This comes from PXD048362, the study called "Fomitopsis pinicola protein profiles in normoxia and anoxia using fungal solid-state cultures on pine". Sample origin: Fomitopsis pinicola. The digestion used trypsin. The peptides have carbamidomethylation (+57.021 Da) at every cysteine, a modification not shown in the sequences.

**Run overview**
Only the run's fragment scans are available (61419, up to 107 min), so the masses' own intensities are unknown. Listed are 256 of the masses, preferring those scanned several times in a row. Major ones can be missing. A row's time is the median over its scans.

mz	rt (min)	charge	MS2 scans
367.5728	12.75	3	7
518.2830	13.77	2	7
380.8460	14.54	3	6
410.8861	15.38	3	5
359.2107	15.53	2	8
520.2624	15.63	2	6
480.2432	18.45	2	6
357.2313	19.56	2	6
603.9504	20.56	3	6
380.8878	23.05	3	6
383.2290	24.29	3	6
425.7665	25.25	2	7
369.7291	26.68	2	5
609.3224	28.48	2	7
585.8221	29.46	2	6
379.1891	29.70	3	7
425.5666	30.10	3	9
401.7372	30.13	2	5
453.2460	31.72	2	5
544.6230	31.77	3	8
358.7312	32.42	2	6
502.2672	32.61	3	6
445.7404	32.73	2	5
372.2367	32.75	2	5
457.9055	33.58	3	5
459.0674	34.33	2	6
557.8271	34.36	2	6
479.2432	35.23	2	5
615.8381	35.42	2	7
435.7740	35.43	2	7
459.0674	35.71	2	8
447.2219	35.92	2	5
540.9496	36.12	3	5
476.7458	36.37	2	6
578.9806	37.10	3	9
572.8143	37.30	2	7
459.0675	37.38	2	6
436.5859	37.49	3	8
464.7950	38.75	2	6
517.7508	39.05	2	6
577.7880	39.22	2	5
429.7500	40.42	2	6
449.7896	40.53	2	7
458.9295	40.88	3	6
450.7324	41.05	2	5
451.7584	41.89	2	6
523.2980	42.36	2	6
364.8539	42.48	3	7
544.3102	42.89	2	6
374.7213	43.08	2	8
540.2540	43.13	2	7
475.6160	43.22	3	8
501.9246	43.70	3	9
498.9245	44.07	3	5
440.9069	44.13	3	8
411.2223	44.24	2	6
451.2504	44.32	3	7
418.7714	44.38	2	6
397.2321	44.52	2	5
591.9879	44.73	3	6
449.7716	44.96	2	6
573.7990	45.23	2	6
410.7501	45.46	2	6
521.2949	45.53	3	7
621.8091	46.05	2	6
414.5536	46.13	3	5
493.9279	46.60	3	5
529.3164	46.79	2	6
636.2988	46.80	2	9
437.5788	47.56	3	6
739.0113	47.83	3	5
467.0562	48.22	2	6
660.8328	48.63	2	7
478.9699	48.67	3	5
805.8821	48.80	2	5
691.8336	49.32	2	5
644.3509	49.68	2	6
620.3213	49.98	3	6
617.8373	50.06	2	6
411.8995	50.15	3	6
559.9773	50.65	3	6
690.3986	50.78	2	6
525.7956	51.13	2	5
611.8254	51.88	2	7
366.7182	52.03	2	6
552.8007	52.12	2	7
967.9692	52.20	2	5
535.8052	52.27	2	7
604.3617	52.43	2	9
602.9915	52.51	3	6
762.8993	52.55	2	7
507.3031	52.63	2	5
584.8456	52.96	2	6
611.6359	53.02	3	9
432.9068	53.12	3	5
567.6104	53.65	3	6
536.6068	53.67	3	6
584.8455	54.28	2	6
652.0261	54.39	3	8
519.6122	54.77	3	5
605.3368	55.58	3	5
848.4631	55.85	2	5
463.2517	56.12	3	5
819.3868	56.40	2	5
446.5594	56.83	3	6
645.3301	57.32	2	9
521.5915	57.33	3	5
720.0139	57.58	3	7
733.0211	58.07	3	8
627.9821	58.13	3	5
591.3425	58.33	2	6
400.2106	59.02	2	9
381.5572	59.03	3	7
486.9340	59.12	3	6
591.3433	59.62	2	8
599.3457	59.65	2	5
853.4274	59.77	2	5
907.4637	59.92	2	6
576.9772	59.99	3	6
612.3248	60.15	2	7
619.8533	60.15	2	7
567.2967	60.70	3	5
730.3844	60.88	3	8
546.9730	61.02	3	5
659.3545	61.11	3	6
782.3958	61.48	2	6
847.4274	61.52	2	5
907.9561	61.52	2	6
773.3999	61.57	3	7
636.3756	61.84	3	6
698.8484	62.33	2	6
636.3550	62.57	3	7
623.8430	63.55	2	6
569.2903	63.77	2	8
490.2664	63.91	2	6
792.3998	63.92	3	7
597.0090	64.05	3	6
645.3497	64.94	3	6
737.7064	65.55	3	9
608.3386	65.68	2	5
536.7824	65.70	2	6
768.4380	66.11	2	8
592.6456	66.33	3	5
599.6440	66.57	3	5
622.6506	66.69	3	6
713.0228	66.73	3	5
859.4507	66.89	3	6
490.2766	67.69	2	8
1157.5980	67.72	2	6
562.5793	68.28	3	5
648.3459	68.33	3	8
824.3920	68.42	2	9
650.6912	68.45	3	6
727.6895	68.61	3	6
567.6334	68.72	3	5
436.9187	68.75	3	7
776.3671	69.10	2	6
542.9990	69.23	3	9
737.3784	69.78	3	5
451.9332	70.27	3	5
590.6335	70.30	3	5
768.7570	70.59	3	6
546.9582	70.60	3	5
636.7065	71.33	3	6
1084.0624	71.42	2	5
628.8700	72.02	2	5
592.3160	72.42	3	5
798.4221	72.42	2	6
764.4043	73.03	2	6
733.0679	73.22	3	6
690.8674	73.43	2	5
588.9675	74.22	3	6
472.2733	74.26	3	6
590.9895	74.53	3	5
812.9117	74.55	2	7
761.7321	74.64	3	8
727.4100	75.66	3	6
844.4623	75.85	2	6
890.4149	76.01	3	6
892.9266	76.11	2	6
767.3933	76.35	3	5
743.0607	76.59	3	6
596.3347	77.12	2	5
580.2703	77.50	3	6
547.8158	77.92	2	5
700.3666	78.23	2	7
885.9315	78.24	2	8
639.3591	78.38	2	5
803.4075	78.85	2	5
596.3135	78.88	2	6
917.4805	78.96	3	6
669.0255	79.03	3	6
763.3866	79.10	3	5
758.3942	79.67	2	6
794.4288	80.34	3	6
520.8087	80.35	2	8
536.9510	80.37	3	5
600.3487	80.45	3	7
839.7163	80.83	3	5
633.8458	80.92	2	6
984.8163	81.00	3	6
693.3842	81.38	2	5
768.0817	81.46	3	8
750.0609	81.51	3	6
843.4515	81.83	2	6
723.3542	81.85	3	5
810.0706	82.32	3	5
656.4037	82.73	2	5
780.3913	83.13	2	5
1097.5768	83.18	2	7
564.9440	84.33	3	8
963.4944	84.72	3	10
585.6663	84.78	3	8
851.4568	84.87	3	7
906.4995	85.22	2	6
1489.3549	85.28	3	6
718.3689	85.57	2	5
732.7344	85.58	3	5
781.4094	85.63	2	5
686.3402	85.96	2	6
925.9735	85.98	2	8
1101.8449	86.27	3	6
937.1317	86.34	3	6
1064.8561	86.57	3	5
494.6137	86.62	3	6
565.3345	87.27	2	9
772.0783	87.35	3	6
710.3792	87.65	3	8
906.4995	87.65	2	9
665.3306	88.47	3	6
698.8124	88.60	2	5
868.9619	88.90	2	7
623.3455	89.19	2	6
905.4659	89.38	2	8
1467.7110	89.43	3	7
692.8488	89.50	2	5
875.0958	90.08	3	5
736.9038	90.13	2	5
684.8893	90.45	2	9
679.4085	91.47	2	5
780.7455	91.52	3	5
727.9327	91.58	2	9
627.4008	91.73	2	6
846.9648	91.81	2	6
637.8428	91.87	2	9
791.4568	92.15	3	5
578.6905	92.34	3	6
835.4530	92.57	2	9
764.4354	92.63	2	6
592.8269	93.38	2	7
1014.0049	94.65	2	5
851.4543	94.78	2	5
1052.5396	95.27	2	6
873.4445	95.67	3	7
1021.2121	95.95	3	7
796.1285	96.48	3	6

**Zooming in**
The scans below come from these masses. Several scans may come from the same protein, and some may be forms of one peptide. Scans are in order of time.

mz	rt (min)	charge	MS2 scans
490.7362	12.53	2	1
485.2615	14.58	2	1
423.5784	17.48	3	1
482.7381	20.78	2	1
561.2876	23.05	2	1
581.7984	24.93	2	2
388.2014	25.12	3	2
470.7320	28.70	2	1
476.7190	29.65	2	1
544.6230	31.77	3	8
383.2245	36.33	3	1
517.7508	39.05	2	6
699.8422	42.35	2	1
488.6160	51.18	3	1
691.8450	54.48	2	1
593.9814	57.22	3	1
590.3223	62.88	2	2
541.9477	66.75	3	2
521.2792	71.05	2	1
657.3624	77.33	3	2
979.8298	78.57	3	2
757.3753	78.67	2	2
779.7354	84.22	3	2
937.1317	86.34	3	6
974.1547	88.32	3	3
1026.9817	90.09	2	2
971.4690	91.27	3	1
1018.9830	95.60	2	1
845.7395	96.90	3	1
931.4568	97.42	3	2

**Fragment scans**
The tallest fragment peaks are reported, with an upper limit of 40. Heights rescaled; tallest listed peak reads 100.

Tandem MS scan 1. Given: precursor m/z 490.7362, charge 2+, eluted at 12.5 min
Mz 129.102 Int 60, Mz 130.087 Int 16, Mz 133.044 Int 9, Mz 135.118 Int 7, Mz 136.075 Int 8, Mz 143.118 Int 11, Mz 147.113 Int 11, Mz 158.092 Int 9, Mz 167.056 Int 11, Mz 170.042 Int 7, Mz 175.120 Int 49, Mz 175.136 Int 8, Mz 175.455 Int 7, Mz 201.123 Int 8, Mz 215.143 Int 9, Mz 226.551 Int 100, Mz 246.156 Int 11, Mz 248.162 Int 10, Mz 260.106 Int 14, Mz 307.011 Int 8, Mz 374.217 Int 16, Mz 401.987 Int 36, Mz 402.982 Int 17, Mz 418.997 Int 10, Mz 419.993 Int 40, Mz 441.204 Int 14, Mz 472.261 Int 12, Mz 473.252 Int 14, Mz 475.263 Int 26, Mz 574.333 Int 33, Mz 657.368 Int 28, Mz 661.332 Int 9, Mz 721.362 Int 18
Sequence: VCM(+15.99)VTGAAR
ID confidence: 0.99
Fragment matches: 133.044 [imm. C(cam)], 158.092 [y1-NH3], 175.120 [y1], 246.156 [y2], 260.106 [b2], 374.217 [y4], 441.204 [y8²⁺], 475.263 [y5], 574.333 [y6], 657.368 [y7-CH4SO], 721.362 [y7]

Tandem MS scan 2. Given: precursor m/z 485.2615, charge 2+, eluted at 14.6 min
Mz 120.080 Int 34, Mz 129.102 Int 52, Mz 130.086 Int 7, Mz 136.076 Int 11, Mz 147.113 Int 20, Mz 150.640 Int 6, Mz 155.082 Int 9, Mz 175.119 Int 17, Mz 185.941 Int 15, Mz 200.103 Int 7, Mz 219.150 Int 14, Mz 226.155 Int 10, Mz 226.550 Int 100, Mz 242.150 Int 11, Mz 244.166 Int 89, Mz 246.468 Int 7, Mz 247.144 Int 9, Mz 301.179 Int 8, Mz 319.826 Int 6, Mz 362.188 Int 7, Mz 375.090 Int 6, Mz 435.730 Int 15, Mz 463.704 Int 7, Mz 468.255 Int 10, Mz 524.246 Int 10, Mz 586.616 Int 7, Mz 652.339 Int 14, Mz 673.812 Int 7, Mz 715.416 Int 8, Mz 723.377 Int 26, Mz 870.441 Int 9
Sequence: VFAKEGYR
ID confidence: 0.90
Fragment matches: 120.080 [imm. F], 136.076 [imm. Y], 175.119 [y1], 219.150 [a2], 247.144 [b2], 362.188 [y6²⁺], 435.730 [y7²⁺], 524.246 [y4], 652.339 [y5], 723.377 [y6], 870.441 [y7]

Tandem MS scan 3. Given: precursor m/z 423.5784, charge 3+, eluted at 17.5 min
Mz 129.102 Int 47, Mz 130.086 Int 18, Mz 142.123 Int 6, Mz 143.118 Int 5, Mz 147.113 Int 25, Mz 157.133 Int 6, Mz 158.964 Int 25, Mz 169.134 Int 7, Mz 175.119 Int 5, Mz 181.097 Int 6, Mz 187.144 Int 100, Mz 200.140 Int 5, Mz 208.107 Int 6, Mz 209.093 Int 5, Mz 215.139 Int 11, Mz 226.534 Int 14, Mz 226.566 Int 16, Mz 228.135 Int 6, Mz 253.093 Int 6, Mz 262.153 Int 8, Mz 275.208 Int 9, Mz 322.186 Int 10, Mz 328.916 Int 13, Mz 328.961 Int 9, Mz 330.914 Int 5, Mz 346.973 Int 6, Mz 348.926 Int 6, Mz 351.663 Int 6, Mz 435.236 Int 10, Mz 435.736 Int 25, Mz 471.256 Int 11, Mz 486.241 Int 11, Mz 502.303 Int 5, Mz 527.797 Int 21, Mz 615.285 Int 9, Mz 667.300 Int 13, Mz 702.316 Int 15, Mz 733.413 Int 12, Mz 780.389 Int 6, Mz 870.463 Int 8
Sequence: TILAHDTELKK
ID confidence: 0.99
Fragment matches: 129.102 [y1-H2O], 130.086 [y1-NH3], 147.113 [y1], 187.144 [a2], 215.139 [b2], 253.093 [internal-HD], 275.208 [y2], 322.186 [internal-LAH], 435.736 [y7²⁺], 471.256 [y8²⁺], 527.797 [y9²⁺], 733.413 [y6], 870.463 [y7]

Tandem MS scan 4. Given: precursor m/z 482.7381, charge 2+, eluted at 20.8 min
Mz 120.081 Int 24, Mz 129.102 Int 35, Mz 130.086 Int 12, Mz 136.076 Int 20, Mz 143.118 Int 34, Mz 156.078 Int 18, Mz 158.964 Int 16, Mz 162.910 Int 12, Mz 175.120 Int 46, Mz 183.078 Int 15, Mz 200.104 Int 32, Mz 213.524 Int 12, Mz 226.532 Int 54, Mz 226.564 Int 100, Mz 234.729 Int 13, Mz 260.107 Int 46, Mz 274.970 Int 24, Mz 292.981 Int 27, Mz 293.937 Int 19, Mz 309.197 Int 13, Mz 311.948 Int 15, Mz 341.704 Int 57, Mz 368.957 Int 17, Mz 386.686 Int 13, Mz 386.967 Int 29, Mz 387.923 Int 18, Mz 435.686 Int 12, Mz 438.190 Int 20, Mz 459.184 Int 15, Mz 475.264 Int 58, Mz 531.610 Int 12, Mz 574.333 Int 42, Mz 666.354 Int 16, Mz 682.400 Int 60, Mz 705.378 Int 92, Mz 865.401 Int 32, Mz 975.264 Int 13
Against scan 1, this peptide measures about 16.00 Da lighter. Shared peaks include scan 1's b2, y1, y5 and y6. Shifted by that mass: scan 1's y7 to 705.378.
Sequence: VCMVTGAAR
ID confidence: 0.99
Fragment matches: 175.120 [y1], 200.104 [internal-GAA], 260.107 [b2], 475.264 [y5], 574.333 [y6], 705.378 [y7], 865.401 [y8]

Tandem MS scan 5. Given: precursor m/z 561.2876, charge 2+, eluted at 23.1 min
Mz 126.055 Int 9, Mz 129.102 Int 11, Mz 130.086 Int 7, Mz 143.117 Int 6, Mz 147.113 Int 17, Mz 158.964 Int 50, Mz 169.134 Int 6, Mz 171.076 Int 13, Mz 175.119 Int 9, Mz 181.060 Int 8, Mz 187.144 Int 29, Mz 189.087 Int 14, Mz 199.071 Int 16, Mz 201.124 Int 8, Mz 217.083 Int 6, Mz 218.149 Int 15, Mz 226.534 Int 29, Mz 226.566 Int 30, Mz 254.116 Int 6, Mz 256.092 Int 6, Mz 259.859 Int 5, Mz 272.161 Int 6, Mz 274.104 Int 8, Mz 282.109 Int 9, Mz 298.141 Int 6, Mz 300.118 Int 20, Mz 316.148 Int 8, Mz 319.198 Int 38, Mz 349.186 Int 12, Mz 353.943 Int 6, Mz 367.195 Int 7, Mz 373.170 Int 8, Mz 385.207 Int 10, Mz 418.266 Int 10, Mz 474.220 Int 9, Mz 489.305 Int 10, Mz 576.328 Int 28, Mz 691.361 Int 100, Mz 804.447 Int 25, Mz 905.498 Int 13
Sequence: ESTIDSAVTAK
ID confidence: 0.99
Fragment matches: 129.102 [y1-H2O], 130.086 [y1-NH3], 147.113 [y1], 189.087 [a2], 199.071 [b2-H2O], 201.124 [y2-NH3], 217.083 [b2], 218.149 [y2], 256.092 [internal-DSA-H2O], 272.161 [internal-AVT], 274.104 [internal-DSA], 298.141 [internal-IDS-H2O], 300.118 [b3-H2O], 316.148 [internal-IDS], 319.198 [y3], 373.170 [internal-DSAV], 418.266 [y4], 489.305 [y5], 576.328 [y6], 691.361 [y7], 804.447 [y8], 905.498 [y9]

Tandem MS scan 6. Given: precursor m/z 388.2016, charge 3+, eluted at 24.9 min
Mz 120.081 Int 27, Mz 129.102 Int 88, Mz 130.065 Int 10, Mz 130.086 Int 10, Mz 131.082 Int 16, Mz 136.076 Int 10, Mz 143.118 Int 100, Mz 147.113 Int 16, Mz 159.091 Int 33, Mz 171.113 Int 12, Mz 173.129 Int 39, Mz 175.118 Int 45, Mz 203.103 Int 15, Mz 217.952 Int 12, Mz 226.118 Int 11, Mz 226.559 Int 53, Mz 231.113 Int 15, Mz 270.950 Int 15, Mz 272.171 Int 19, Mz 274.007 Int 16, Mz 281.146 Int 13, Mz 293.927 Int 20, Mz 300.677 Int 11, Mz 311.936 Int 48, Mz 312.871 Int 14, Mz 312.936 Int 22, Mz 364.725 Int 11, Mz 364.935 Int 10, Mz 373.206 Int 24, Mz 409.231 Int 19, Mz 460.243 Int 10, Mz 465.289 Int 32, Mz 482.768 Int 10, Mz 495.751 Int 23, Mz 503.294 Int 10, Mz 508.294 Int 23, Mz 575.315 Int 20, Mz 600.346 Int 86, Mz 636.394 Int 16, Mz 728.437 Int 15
Sequence: KYQWPSPEK
ID confidence: 0.90
Fragment matches: 129.102 [y1-H2O], 130.086 [y1-NH3], 136.076 [imm. Y], 147.113 [y1], 159.091 [imm. W], 373.206 [y3], 460.243 [y4]

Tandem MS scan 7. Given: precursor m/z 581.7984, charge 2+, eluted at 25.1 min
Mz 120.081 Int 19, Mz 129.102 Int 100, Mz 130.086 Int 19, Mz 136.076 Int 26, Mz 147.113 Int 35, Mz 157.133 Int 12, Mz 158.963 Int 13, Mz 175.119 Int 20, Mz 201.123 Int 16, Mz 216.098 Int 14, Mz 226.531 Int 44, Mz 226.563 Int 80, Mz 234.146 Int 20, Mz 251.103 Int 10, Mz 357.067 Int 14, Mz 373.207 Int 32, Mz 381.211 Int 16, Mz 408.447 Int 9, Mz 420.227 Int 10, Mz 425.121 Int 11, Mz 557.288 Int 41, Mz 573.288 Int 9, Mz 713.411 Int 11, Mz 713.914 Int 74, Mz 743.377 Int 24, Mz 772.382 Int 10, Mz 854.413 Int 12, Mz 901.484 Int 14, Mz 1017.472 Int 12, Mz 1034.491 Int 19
Sequence: KYQWPSPEK
ID confidence: 0.99
Fragment matches: 129.102 [y1-H2O], 130.086 [y1-NH3], 136.076 [imm. Y], 147.113 [y1], 373.207 [y3], 420.227 [b3], 557.288 [y5], 573.288 [p-NH3²⁺], 743.377 [y6], 772.382 [b6-H2O], 854.413 [y7-NH3], 1017.472 [y8-NH3], 1034.491 [y8]

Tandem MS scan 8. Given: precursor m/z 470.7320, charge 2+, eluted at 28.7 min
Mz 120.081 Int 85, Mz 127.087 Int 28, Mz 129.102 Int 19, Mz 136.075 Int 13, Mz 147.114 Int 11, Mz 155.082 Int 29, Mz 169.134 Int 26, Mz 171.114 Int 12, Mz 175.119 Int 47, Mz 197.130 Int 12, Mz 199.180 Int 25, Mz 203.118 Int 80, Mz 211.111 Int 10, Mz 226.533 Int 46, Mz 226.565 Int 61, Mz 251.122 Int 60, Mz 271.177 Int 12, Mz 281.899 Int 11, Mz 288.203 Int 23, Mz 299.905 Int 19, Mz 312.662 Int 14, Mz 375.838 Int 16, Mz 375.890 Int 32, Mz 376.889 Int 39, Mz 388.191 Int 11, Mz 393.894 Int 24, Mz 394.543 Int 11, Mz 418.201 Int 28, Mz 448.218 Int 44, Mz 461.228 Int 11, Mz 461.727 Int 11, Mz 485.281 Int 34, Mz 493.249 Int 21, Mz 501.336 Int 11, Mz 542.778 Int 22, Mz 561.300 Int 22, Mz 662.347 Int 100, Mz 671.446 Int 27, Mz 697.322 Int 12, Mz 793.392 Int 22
Sequence: FMTGSEIR
ID confidence: 0.99
Fragment matches: 120.081 [imm. F], 175.119 [y1], 251.122 [a2], 271.177 [y2-NH3], 288.203 [y2], 388.191 [y7-H2O²⁺], 461.727 [p-H2O²⁺], 561.300 [y5], 662.347 [y6], 793.392 [y7]

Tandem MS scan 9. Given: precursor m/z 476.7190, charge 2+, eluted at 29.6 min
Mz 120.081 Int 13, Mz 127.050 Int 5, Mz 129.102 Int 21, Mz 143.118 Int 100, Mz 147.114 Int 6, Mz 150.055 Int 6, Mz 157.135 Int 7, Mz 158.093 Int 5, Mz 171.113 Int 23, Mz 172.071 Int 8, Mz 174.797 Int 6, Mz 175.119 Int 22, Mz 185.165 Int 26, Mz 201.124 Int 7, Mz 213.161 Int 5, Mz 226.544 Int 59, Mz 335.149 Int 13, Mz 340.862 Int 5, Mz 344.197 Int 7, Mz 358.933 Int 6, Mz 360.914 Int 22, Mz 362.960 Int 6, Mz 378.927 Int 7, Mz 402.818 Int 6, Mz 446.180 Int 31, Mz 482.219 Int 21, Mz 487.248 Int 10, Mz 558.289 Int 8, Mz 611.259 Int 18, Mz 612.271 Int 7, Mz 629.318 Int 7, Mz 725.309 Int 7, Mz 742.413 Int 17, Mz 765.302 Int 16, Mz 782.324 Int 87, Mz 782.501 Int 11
Sequence: GLGNEFCR
ID confidence: 0.99
Fragment matches: 120.081 [imm. F], 143.118 [a2], 158.093 [y1-NH3], 171.113 [b2], 172.071 [internal-GN], 175.119 [y1], 335.149 [y2], 482.219 [y3], 611.259 [y4], 725.309 [y5], 765.302 [y6-NH3], 782.324 [y6]

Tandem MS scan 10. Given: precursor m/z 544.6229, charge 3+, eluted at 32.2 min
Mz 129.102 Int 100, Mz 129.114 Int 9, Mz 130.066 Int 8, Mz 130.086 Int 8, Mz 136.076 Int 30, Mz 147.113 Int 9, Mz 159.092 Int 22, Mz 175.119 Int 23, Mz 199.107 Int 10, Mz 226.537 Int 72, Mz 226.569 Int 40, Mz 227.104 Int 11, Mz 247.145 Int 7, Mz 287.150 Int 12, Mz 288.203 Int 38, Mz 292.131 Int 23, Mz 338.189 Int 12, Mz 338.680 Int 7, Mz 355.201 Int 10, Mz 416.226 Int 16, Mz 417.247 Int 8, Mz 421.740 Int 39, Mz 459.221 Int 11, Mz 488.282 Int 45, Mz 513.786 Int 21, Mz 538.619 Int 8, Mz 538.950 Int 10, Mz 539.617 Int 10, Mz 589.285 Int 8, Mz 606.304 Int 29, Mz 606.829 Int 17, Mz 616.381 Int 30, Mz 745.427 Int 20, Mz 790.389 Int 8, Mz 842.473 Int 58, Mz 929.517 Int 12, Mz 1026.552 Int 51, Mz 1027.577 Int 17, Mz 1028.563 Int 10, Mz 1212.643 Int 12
Against scan 6, the neutral mass is about 469.26 Da heavier. Shifted by that mass: scan 6's y1 to 616.381 (y5 here), y3 to 842.473 (y7 here), y4 to 929.517 (y8 here).
Sequence: KYQWPSPEKAEIR
ID confidence: 0.99
Fragment matches: 129.114 [imm. R], 136.076 [imm. Y], 159.092 [imm. W], 175.119 [y1], 199.107 [internal-PE-CO], 227.104 [internal-PE], 288.203 [y2], 292.131 [internal-YQ], 417.247 [y3], 421.740 [y7²⁺], 488.282 [y4], 513.786 [y9²⁺], 538.619 [p-H2O³⁺], 538.950 [p-NH3³⁺], 589.285 [b4-NH3], 606.304 [b4], 606.829 [y10²⁺], 616.381 [y5], 745.427 [y6], 790.389 [b6], 842.473 [y7], 929.517 [y8], 1026.552 [y9], 1212.643 [y10]

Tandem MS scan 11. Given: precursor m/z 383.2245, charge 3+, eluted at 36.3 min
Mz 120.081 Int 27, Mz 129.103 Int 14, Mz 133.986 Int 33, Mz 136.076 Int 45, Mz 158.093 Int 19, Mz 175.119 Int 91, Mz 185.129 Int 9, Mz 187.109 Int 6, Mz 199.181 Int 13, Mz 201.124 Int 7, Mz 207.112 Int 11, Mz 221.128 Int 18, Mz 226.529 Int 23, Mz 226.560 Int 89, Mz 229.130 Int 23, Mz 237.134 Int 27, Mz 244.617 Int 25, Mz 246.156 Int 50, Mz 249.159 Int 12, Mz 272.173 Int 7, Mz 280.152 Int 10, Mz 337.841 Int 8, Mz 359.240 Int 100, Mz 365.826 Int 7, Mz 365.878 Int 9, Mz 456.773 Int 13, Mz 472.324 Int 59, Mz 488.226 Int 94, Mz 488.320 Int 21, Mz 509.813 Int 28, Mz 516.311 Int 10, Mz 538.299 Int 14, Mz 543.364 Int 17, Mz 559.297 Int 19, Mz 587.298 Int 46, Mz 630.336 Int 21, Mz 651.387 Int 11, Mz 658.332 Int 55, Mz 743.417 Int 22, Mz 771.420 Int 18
Sequence: EGYRVALIAR
ID confidence: 0.99
Fragment matches: 136.076 [imm. Y], 158.093 [y1-NH3], 175.119 [y1], 185.129 [internal-AL], 229.130 [y2-NH3], 244.617 [b4-H2O²⁺], 246.156 [y2], 359.240 [y3], 472.324 [y4], 488.226 [b4-H2O], 509.813 [y9²⁺], 543.364 [y5], 587.298 [b5-H2O], 658.332 [b6-H2O], 771.420 [b7-H2O]

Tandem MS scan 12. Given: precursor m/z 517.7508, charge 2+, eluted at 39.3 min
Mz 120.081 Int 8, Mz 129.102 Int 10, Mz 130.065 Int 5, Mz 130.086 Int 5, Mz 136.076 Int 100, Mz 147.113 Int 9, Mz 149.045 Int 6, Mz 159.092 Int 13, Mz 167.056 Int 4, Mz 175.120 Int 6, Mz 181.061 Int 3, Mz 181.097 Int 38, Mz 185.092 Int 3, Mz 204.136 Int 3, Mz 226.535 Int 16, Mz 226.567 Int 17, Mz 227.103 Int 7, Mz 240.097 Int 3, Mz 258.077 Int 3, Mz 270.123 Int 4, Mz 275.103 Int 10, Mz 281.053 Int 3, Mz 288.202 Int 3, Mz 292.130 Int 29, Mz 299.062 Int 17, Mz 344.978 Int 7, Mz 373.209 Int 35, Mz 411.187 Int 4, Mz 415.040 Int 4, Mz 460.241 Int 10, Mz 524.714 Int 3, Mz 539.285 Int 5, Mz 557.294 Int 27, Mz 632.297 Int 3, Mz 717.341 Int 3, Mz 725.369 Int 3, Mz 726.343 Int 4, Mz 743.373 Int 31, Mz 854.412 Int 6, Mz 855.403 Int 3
Compared with scan 7, the neutral mass is about 128.10 Da lighter. The peaks in common include that scan's y1, y3, y5 and y6. Moved by the same mass: that scan's b3 to 292.130 (b2 here).
Sequence: YQWPSPEK
ID confidence: 0.99
Fragment matches: 129.102 [y1-H2O], 130.086 [y1-NH3], 136.076 [imm. Y], 147.113 [y1], 159.092 [imm. W], 185.092 [internal-PS], 227.103 [internal-PE], 275.103 [b2-NH3], 292.130 [b2], 373.209 [y3], 411.187 [internal-PSPE], 460.241 [y4], 539.285 [y5-H2O], 557.294 [y5], 725.369 [y6-H2O], 726.343 [y6-NH3], 743.373 [y6], 854.412 [y7-NH3]

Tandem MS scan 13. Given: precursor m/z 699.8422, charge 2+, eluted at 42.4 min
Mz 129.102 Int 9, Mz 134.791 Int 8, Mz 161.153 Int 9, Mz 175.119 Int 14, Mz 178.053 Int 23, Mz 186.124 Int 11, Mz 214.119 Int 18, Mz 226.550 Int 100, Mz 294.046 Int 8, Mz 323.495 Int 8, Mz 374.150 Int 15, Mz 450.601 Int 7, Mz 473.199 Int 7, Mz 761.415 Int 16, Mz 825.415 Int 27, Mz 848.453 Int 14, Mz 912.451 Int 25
Sequence: VNCLSPGYM(+15.99)LTK
ID confidence: 0.90
Fragment matches: 129.102 [y1-H2O], 186.124 [a2], 214.119 [b2], 374.150 [b3], 761.415 [y7-CH4SO], 825.415 [y7], 848.453 [y8-CH4SO], 912.451 [y8]

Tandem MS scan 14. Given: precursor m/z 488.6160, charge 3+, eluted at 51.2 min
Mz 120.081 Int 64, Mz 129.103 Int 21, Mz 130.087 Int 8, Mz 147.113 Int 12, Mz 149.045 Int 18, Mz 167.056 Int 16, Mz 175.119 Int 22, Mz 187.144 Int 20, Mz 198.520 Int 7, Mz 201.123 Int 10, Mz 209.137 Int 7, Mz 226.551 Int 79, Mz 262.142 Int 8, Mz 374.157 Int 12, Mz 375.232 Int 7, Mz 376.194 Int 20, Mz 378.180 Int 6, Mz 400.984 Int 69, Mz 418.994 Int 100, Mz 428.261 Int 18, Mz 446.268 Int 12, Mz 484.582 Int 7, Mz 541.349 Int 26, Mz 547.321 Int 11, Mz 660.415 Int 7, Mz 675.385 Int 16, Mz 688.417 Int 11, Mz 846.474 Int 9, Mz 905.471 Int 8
Sequence: RGTLLFTGATASLR
ID confidence: 0.99
Fragment matches: 120.081 [imm. F], 175.119 [y1], 375.232 [y3], 428.261 [b4], 446.268 [y4], 541.349 [b5], 547.321 [y5], 675.385 [y7], 688.417 [b6], 846.474 [b8], 905.471 [y9-H2O]

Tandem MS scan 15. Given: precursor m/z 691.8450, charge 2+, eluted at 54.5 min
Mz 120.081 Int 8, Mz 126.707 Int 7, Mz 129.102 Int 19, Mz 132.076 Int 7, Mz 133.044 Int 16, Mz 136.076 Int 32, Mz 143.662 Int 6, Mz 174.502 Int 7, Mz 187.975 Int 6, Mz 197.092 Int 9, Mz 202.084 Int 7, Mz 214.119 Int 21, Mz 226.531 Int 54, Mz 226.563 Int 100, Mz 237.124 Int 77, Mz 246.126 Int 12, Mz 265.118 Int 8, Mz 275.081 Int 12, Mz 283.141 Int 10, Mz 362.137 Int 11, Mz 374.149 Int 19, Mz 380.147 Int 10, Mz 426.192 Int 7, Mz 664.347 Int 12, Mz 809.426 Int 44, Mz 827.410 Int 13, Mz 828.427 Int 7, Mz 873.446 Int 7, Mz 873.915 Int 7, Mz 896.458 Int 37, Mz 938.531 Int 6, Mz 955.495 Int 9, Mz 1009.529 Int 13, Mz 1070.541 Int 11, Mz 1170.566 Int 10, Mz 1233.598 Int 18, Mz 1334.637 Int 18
Compared with scan 13, the neutral mass is about 15.99 Da lighter. The peaks in common include scan 13's b2 and b3. Moved by the same mass: that scan's y7 to 809.426, y8 to 896.458.
Sequence: VNCLSPGYMLTK
ID confidence: 0.90
Fragment matches: 129.102 [y1-H2O], 133.044 [imm. C(cam)], 136.076 [imm. Y], 197.092 [b2-NH3], 214.119 [b2], 374.149 [b3], 809.426 [y7], 896.458 [y8], 1009.529 [y9]
Further peaks fit a co-eluting peptide: TYDVM(+15.99)ITYDKYYQTPR (3+), giving 265.118 [b2], 380.147 [b3], 664.347 [y5], 827.410 [y6], 955.495 [y7], 1233.598 [y9], 1334.637 [y10]

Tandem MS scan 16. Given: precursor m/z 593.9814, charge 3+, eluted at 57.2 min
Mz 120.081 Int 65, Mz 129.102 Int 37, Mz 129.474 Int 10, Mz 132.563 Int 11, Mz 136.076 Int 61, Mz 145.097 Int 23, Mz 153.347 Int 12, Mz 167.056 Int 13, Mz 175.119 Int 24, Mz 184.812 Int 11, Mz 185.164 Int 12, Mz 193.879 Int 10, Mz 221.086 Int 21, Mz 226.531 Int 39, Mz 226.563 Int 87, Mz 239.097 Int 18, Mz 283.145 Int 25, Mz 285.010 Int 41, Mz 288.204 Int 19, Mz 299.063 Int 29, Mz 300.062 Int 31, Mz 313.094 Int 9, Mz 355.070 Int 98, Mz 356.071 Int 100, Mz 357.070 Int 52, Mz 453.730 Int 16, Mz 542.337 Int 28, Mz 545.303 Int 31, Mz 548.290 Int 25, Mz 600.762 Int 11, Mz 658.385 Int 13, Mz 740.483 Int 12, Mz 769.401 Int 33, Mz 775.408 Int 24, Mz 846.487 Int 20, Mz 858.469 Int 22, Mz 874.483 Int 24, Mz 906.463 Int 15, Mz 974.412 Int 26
Sequence: RLYDINVHGAFFTAR
ID confidence: 0.90
Fragment matches: 120.081 [imm. F], 136.076 [imm. Y], 175.119 [y1], 453.730 [y8²⁺], 548.290 [b4], 769.401 [y7], 775.408 [b6], 846.487 [a7], 874.483 [b7], 906.463 [y8]

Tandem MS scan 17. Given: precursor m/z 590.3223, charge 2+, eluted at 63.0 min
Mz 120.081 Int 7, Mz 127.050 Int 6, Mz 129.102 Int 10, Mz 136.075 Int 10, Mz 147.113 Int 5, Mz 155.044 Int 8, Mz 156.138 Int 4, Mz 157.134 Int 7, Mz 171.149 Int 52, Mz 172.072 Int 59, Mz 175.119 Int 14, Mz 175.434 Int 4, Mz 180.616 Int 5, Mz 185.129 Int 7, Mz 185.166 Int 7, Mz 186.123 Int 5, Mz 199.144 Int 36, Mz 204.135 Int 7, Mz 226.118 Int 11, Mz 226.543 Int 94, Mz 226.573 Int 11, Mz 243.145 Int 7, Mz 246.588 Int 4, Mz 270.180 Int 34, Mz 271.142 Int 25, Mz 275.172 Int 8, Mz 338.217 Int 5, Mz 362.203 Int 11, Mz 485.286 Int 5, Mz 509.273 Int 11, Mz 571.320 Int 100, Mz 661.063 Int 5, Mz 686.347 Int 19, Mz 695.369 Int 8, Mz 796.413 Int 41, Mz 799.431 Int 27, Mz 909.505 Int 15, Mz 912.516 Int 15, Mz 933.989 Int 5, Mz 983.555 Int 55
Sequence: GNVITSVFSAGK
ID confidence: 0.99
Fragment matches: 120.081 [imm. F], 129.102 [y1-H2O], 147.113 [y1], 155.044 [b2-NH3], 172.072 [b2], 186.123 [y2-H2O], 204.135 [y2], 243.145 [a3], 271.142 [b3], 275.172 [y3], 362.203 [y4], 509.273 [y5], 695.369 [y7], 796.413 [y8], 909.505 [y9]

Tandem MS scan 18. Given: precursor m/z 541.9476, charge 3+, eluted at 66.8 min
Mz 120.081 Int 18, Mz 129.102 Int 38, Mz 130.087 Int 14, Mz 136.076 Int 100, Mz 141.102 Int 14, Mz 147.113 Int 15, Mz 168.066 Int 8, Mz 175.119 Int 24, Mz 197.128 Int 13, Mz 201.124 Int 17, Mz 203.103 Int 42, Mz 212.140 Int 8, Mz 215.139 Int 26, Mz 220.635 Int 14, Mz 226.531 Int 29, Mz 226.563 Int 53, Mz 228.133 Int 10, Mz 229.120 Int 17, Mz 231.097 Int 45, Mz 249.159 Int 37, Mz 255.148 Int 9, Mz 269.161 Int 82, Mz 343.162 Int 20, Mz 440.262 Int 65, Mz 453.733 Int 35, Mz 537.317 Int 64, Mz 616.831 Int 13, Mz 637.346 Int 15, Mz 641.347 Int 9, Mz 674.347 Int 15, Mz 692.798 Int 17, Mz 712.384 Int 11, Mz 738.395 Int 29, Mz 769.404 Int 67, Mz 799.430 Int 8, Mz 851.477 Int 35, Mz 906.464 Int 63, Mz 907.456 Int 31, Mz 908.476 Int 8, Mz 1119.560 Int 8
Relative to scan 16, this peptide measures about 156.10 Da lighter. Shared peaks include that scan's y1, y7, y8 and y8²⁺.
Sequence: LYDINVHGAFFTAR
ID confidence: 0.99
Fragment matches: 120.081 [imm. F], 136.076 [imm. Y], 175.119 [y1], 249.159 [a2], 343.162 [internal-DIN], 453.733 [y8²⁺], 616.831 [y11²⁺], 641.347 [y5], 674.347 [y12²⁺], 712.384 [y6], 769.404 [y7], 906.464 [y8], 1119.560 [y10]
Further peaks fit a co-eluting peptide: TELTYLWR (2+), giving 231.097 [b2], 637.346 [y4], 738.395 [y5], 851.477 [y6], 907.456 [b7]

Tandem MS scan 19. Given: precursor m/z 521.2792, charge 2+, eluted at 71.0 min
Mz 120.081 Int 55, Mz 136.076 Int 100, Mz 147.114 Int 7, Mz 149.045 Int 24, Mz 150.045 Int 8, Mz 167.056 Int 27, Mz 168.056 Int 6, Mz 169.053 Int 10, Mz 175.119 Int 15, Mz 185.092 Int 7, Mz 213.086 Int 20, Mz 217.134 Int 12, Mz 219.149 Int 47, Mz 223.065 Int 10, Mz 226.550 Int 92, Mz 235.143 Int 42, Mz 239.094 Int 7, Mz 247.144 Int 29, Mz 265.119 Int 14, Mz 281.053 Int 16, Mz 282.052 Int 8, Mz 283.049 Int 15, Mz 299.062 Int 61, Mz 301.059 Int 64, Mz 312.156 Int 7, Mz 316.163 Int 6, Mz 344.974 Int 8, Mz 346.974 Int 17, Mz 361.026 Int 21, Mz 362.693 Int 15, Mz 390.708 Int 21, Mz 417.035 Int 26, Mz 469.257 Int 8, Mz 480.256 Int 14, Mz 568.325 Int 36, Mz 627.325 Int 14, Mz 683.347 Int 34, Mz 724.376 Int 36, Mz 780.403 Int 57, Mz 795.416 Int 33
Sequence: FVAPFAFSR
ID confidence: 0.99
Fragment matches: 120.081 [imm. F], 175.119 [y1], 219.149 [a2], 247.144 [b2], 316.163 [internal-APF], 362.693 [y6²⁺], 480.256 [y4], 627.325 [y5], 724.376 [y6], 780.403 [b7], 795.416 [y7]

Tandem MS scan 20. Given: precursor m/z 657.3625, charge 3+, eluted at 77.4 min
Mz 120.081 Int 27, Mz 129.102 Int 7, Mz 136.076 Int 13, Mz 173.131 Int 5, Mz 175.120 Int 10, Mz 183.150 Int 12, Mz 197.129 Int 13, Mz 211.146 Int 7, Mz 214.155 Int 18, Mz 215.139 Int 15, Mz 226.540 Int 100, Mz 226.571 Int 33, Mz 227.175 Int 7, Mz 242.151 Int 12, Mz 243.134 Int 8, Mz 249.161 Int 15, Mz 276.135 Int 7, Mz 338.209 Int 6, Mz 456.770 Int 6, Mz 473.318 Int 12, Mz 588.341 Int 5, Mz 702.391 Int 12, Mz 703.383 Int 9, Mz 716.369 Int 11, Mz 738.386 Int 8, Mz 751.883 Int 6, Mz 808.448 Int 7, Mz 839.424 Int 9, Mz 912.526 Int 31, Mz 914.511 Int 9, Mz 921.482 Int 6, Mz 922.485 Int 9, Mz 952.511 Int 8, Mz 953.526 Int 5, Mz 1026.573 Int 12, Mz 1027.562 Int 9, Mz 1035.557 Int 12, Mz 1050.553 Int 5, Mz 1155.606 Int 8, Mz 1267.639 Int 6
Sequence: QIILAFQ(+0.98)ENPINDLGKR
ID confidence: 0.70
Lower-ranked matches: QIILAFQEN(+0.98)PINDLGKR 0.25
Fragment matches (first sequence): 120.081 [imm. F], 175.120 [y1], 214.155 [a2], 242.151 [b2], 338.209 [b3-NH3], 456.770 [y8²⁺], 473.318 [y4], 588.341 [y5], 702.391 [y6], 716.369 [y12²⁺], 751.883 [y13²⁺], 912.526 [y8], 1026.573 [y9], 1155.606 [b10], 1267.639 [y11-NH3]

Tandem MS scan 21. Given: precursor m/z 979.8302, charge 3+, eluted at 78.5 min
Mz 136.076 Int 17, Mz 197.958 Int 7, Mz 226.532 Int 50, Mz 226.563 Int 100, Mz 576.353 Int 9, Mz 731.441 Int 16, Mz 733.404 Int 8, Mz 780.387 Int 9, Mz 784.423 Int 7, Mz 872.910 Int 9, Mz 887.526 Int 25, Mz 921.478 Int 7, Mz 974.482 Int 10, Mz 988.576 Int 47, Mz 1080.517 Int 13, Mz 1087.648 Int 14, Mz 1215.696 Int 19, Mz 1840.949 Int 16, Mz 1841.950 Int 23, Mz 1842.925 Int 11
Sequence: QGGTEAVAFHVPDYSYGAVTGVVESIRK
ID confidence: 0.90
Fragment matches: 136.076 [imm. Y], 731.441 [y6], 733.404 [y14²⁺], 887.526 [y8], 988.576 [y9], 1080.517 [b11-NH3], 1087.648 [y10], 1215.696 [y12], 1840.949 [y17], 1841.950 [y17+i]

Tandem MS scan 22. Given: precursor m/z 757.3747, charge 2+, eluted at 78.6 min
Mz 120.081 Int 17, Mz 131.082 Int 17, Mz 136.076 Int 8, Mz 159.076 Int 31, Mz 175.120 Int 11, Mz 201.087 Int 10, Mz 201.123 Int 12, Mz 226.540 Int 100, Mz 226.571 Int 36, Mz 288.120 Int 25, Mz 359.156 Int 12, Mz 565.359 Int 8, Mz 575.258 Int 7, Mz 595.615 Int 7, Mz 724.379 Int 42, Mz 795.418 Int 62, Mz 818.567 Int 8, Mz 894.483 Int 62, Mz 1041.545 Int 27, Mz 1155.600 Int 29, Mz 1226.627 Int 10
Relative to scan 19, this peptide measures about 472.19 Da heavier. The peaks in common include scan 19's y1, y6 and y7.
Sequence: SAEANFVAPFAFSR
ID confidence: 0.99
Fragment matches: 120.081 [imm. F], 131.082 [a2], 159.076 [b2], 175.120 [y1], 201.087 [internal-AE], 288.120 [b3], 359.156 [b4], 724.379 [y6], 795.418 [y7], 894.483 [y8], 1041.545 [y9], 1155.600 [y10], 1226.627 [y11]

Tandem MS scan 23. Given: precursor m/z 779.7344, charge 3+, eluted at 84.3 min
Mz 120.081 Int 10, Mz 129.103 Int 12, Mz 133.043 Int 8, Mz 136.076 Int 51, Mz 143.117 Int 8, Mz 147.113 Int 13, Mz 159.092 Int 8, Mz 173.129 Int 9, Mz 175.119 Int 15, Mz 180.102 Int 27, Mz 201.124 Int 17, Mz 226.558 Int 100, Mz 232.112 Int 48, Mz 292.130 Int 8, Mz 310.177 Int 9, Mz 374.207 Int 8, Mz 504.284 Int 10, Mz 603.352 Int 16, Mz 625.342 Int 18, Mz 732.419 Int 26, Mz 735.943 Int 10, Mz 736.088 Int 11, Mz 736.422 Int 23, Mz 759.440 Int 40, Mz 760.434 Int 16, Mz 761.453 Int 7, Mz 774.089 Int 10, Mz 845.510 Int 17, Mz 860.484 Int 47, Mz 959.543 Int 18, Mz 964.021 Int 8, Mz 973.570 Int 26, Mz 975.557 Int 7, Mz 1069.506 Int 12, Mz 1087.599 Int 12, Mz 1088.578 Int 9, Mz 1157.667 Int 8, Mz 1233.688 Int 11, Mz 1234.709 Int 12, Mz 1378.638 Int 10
Sequence: AVAFHVPDYSYGAVTGVVESIR
ID confidence: 0.90
Fragment matches: 120.081 [imm. F], 136.076 [imm. Y], 143.117 [a2], 175.119 [y1], 292.130 [internal-YGA], 504.284 [y4], 603.352 [y5], 625.342 [b6], 759.440 [y7], 860.484 [y8], 959.543 [y9], 1069.506 [b10-H2O], 1087.599 [y11], 1378.638 [b13]

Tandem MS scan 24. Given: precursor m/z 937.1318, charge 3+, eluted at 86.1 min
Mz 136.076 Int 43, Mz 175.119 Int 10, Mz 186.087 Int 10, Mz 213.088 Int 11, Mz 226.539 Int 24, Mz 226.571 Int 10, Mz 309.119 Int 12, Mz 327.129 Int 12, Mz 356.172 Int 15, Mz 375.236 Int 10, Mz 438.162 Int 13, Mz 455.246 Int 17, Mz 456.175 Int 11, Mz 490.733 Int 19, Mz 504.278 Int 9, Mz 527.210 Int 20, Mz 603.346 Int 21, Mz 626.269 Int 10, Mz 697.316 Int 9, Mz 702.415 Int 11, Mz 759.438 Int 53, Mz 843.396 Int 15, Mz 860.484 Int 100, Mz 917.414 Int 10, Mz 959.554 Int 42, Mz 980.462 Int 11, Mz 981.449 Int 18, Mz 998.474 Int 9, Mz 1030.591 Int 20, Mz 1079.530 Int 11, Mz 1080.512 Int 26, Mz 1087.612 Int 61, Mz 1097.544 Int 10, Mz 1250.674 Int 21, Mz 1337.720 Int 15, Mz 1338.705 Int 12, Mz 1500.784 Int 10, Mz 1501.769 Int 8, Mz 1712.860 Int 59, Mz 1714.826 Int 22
Compared with scan 21, this peptide measures about 128.10 Da lighter. Moved by the same mass: that scan's y6 to 603.346 (y5 here), y8 to 759.438 (y7 here), y9 to 860.484 (y8 here), y10 to 959.554 (y9 here), y12 to 1087.612 (y11 here).
Sequence: QGGTEAVAFHVPDYSYGAVTGVVESIR
ID confidence: 0.99
Fragment matches: 136.076 [imm. Y], 175.119 [y1], 186.087 [b2], 213.088 [internal-PD], 327.129 [b4-NH3], 356.172 [internal-AFH], 375.236 [y3], 456.175 [b5-NH3], 490.733 [b10-H2O²⁺], 504.278 [y4], 527.210 [b6-NH3], 603.346 [y5], 697.316 [b8-NH3], 702.415 [y6], 759.438 [y7], 843.396 [b9-H2O], 860.484 [y8], 917.414 [b18-NH3²⁺], 959.554 [y9], 980.462 [b10-H2O], 981.449 [b10-NH3], 998.474 [b10], 1030.591 [y10], 1079.530 [b11-H2O], 1080.512 [b11-NH3], 1087.612 [y11], 1097.544 [b11], 1250.674 [y12], 1337.720 [y13], 1500.784 [y14], 1712.860 [y16]

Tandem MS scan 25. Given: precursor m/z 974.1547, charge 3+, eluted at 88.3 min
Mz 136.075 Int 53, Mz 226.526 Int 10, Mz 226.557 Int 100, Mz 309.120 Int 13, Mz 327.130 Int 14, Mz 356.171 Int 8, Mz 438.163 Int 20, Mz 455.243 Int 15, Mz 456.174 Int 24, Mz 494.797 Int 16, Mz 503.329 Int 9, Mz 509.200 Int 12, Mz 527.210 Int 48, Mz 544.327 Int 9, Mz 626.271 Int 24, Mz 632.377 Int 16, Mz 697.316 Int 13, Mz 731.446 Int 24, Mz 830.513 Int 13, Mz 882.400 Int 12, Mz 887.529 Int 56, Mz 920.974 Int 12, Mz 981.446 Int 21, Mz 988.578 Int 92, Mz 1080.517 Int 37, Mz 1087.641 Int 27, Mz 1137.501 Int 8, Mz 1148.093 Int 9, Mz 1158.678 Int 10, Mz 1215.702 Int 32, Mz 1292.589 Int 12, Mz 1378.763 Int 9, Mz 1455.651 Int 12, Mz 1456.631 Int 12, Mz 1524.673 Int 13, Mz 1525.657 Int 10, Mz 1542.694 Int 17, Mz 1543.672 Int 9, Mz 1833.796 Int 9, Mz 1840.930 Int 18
Compared with scan 21, this peptide measures about 17.03 Da lighter. Shared peaks include that scan's y6, y8, y9, y10, y12 and y17.
Sequence: (-17.03)-QGGTEAVAFHVPDYSYGAVTGVVESIRK
ID confidence: 0.99
Fragment matches: 136.075 [imm. Y], 309.120 [b4-H2O], 327.130 [b4], 356.171 [internal-AFH], 438.163 [b5-H2O], 455.243 [internal-VAFH], 456.174 [b5], 494.797 [y9²⁺], 503.329 [y4], 509.200 [b6-H2O], 527.210 [b6], 544.327 [y10²⁺], 626.271 [b7], 632.377 [y5], 697.316 [b8], 731.446 [y6], 830.513 [y7], 887.529 [y8], 920.974 [y17²⁺], 981.446 [b10], 988.578 [y9], 1080.517 [b11], 1087.641 [y10], 1148.093 [y21²⁺], 1158.678 [y11], 1215.702 [y12], 1292.589 [b13], 1378.763 [y13], 1455.651 [b14], 1524.673 [b15-H2O], 1525.657 [b15-NH3], 1542.694 [b15], 1833.796 [b18], 1840.930 [y17]

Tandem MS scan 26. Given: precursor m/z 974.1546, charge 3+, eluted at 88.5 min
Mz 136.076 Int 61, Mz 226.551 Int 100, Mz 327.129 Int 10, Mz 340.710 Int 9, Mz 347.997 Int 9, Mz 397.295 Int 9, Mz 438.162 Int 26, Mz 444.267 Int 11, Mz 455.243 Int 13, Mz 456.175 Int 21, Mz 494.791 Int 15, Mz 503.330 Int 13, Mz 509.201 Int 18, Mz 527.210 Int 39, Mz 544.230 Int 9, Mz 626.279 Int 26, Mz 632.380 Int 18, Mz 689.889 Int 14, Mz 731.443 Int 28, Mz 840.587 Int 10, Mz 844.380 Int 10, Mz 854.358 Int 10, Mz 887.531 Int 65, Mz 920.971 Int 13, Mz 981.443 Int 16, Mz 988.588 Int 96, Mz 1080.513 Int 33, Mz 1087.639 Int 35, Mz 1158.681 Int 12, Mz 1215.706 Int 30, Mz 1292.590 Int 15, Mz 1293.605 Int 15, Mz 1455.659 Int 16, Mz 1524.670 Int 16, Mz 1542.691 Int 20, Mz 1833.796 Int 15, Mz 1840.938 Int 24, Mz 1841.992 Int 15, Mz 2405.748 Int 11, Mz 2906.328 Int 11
Same precursor as scan 25 and at about the same time. Recurring here: scan 25's y8, y9, y9²⁺, y10, y11, y12, y17 and y17²⁺.
Sequence: (-17.03)-QGGTEAVAFHVPDYSYGAVTGVVESIRK
ID confidence: 0.99
Fragment matches: 136.076 [imm. Y], 327.129 [b4], 438.162 [b5-H2O], 444.267 [y8²⁺], 455.243 [internal-VAFH], 456.175 [b5], 494.791 [y9²⁺], 503.330 [y4], 509.201 [b6-H2O], 527.210 [b6], 626.279 [b7], 632.380 [y5], 689.889 [y13²⁺], 731.443 [y6], 844.380 [b9], 887.531 [y8], 920.971 [y17²⁺], 981.443 [b10], 988.588 [y9], 1080.513 [b11], 1087.639 [y10], 1158.681 [y11], 1215.706 [y12], 1292.590 [b13], 1455.659 [b14], 1524.670 [b15-H2O], 1542.691 [b15], 1833.796 [b18], 1840.938 [y17]

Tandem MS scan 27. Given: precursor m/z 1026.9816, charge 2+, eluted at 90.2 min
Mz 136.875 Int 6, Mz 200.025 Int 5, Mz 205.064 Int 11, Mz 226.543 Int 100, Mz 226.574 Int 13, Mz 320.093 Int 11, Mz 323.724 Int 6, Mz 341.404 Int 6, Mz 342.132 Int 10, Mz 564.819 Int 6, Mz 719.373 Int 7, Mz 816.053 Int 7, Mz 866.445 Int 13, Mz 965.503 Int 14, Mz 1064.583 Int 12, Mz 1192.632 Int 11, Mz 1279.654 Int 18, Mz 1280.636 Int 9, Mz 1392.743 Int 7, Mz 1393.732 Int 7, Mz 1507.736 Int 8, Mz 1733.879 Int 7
Sequence: M(+15.99)GDPEDLSGAVVFLASDASR
ID confidence: 0.90
Fragment matches: 205.064 [b2], 320.093 [b3], 342.132 [internal-DPE], 719.373 [y7], 866.445 [y8], 965.503 [y9], 1064.583 [y10], 1192.632 [y12], 1279.654 [y13], 1392.743 [y14], 1733.879 [y17]

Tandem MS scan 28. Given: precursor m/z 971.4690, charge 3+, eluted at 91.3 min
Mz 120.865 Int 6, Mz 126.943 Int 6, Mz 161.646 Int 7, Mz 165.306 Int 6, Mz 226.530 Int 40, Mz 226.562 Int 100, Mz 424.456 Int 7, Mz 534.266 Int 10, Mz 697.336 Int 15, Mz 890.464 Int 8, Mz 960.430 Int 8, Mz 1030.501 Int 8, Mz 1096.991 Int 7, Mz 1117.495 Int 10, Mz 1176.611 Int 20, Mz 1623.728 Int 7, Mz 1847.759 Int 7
Sequence: YGRIDSVVASAGIVENYSAFDYPFDR with an M+1 precursor
ID confidence: 0.60
Fragment matches: 534.266 [y4], 697.336 [y5], 890.464 [b8], 1117.495 [y9], 1176.611 [b12]

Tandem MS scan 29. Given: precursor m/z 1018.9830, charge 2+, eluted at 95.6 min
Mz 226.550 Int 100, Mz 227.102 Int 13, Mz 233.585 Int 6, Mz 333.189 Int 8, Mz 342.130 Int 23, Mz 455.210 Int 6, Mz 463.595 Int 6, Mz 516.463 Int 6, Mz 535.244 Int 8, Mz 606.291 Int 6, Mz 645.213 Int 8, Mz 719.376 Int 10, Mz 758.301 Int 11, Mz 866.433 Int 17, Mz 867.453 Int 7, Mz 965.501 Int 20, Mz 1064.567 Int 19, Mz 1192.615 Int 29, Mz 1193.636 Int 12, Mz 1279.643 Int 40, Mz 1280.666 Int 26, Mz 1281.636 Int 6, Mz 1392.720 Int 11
Compared with scan 27, the neutral mass is about 16.00 Da lighter. The peaks in common include scan 27's y7, y8, y9, y10, y12 and y13.
Sequence: MGDPEDLSGAVVFLASDASR
ID confidence: 0.99
Fragment matches: 227.102 [internal-PE], 333.189 [y3], 342.130 [internal-DPE], 455.210 [internal-PEDL], 535.244 [y5], 606.291 [y6], 645.213 [b6], 719.376 [y7], 758.301 [b7], 866.433 [y8], 867.453 [y17²⁺], 965.501 [y9], 1064.567 [y10], 1192.615 [y12], 1279.643 [y13]

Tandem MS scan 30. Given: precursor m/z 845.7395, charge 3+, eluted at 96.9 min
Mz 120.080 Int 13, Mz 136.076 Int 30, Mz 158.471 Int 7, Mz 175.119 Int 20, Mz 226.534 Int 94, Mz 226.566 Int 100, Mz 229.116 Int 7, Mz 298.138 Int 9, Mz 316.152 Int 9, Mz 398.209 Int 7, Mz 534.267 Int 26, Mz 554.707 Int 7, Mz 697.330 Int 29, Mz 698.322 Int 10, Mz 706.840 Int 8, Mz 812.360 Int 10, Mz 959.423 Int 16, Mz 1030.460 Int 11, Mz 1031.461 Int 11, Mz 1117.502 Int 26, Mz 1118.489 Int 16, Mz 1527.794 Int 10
Sequence: IDSVVASAGIVENYSAFDYPFDR
ID confidence: 0.90
Fragment matches: 120.080 [imm. F], 136.076 [imm. Y], 175.119 [y1], 229.116 [b2], 298.138 [b3-H2O], 316.152 [b3], 534.267 [y4], 697.330 [y5], 812.360 [y6], 959.423 [y7], 1030.460 [y8], 1031.461 [y8+i], 1117.502 [y9]

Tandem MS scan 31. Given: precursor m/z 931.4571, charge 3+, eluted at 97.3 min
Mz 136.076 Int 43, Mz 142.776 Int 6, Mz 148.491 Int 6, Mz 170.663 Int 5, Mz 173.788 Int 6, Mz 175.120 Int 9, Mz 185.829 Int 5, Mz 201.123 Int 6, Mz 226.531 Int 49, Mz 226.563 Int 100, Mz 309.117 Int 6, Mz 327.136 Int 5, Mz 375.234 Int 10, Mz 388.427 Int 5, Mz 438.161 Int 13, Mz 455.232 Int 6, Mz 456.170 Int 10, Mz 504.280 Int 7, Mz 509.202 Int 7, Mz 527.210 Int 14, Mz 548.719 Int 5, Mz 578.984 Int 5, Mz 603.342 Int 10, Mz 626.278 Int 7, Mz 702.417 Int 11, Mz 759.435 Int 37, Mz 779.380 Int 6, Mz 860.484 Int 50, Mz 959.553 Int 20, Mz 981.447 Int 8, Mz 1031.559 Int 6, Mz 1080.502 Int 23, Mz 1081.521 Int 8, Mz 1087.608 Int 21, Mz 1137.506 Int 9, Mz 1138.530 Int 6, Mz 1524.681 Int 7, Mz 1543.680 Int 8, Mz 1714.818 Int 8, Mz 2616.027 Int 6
Compared with scan 24, this peptide measures about 17.02 Da lighter. Recurring here: that scan's y3, y4, y5, y6, y7, y8, y9 and y11. Moved by the same mass: that scan's b10 to 981.447, b11 to 1080.502.
Sequence: (-17.03)-QGGTEAVAFHVPDYSYGAVTGVVESIR
ID confidence: 0.99
Fragment matches: 136.076 [imm. Y], 175.120 [y1], 201.123 [internal-VT], 309.117 [b4-H2O], 327.136 [b4], 375.234 [y3], 438.161 [b5-H2O], 456.170 [b5], 504.280 [y4], 509.202 [b6-H2O], 527.210 [b6], 603.342 [y5], 626.278 [b7], 702.417 [y6], 759.435 [y7], 860.484 [y8], 959.553 [y9], 981.447 [b10], 1080.502 [b11], 1087.608 [y11], 1524.681 [b15-H2O]

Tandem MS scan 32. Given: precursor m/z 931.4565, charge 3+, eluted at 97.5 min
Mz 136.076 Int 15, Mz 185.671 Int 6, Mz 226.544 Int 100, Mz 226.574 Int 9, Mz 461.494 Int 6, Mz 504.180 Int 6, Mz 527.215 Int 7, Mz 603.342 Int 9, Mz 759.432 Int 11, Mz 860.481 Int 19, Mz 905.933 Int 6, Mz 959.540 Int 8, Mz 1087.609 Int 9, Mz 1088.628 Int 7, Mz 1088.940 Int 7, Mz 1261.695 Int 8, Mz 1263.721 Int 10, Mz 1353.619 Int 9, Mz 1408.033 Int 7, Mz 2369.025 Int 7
Same precursor as scan 31 and at about the same time. The peaks in common include scan 31's b6, y5, y7, y8, y9 and y11.
Sequence: (-17.03)-QGGTEAVAFHVPDYSYGAVTGVVESIR
ID confidence: 0.60
Fragment matches: 136.076 [imm. Y], 527.215 [b6], 603.342 [y5], 759.432 [y7], 860.481 [y8], 959.540 [y9], 1087.609 [y11]

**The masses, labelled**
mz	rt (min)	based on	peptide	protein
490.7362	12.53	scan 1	VCM(+15.99)VTGAAR	NAD-binding protein (S8FL60)
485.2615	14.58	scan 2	VFAKEGYR	NAD-binding protein (S8F5J6)
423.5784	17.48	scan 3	TILAHDTELKK	NAD-binding protein (S8FL60)
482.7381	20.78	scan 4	VCMVTGAAR	NAD-binding protein (S8FL60)
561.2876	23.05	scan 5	ESTIDSAVTAK	NAD-binding protein (S8FL60)
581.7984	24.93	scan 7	KYQWPSPEK	NAD-binding protein (S8F5J6)
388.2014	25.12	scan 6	KYQWPSPEK	NAD-binding protein (S8F5J6)
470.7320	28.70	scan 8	FMTGSEIR	NAD-binding protein (S8FL60)
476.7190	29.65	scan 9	GLGNEFCR	NAD-binding protein (S8FL60)
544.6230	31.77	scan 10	KYQWPSPEKAEIR	NAD-binding protein (S8F5J6)
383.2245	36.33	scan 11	EGYRVALIAR	NAD-binding protein (S8F5J6)
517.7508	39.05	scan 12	YQWPSPEK	NAD-binding protein (S8F5J6)
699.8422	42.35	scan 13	VNCLSPGYM(+15.99)LTK	NAD-binding protein (S8FL60)
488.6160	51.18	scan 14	RGTLLFTGATASLR	a variant or close relative of NAD-binding protein (S8F5J6)
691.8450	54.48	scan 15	VNCLSPGYMLTK	NAD-binding protein (S8FL60)
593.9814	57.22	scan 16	RLYDINVHGAFFTAR	NAD-binding protein (S8FL60)
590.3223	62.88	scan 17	GNVITSVFSAGK	a variant or close relative of NAD-binding protein (S8F5J6)
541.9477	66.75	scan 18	LYDINVHGAFFTAR	NAD-binding protein (S8FL60)
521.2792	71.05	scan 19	FVAPFAFSR	NAD-binding protein (S8F5J6)
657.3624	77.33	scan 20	QIILAFQ(+0.98)ENPINDLGKR (site uncertain)	NAD-binding protein (S8F5J6)
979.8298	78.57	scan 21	QGGTEAVAFHVPDYSYGAVTGVVESIRK	NAD-binding protein (S8F5J6)
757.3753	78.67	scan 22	SAEANFVAPFAFSR	NAD-binding protein (S8F5J6)
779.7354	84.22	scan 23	AVAFHVPDYSYGAVTGVVESIR	NAD-binding protein (S8F5J6)
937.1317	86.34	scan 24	QGGTEAVAFHVPDYSYGAVTGVVESIR	NAD-binding protein (S8F5J6)
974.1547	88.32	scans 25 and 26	(-17.03)-QGGTEAVAFHVPDYSYGAVTGVVESIRK	NAD-binding protein (S8F5J6)
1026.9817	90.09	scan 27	M(+15.99)GDPEDLSGAVVFLASDASR	NAD-binding protein (S8FL60)
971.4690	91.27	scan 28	YGRIDSVVASAGIVENYSAFDYPFDR with an M+1 precursor (uncertain)	NAD-binding protein (S8FL60), if the peptide is right
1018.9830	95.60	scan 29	MGDPEDLSGAVVFLASDASR	NAD-binding protein (S8FL60)
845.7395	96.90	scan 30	IDSVVASAGIVENYSAFDYPFDR	NAD-binding protein (S8FL60)
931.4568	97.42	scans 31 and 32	(-17.03)-QGGTEAVAFHVPDYSYGAVTGVVESIR	NAD-binding protein (S8F5J6)

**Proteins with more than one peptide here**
- Scans 1, 3, 4, 5, 8, 9, 13, 15, 16, 18, 27, 29 and 30: 10 peptides of NAD-binding protein (FOMPIDRAFT_159509, S8FL60, Fomitopsis schrenkii). These scans cover residues 40-50, 66-82, 153-175, 178-192, 251-262, 266-276 and 287-314 of its 322 residues. Scan 28 may belong here too.
- Scans 2, 6, 7, 10, 11, 12, 14, 17, 19, 20, 21, 22, 23, 24, 25, 26 and 31: 13 peptides of NAD-binding protein (FOMPIDRAFT_1032157, S8F5J6, Fomitopsis schrenkii) or of its close relatives. Scan 32 may belong here too.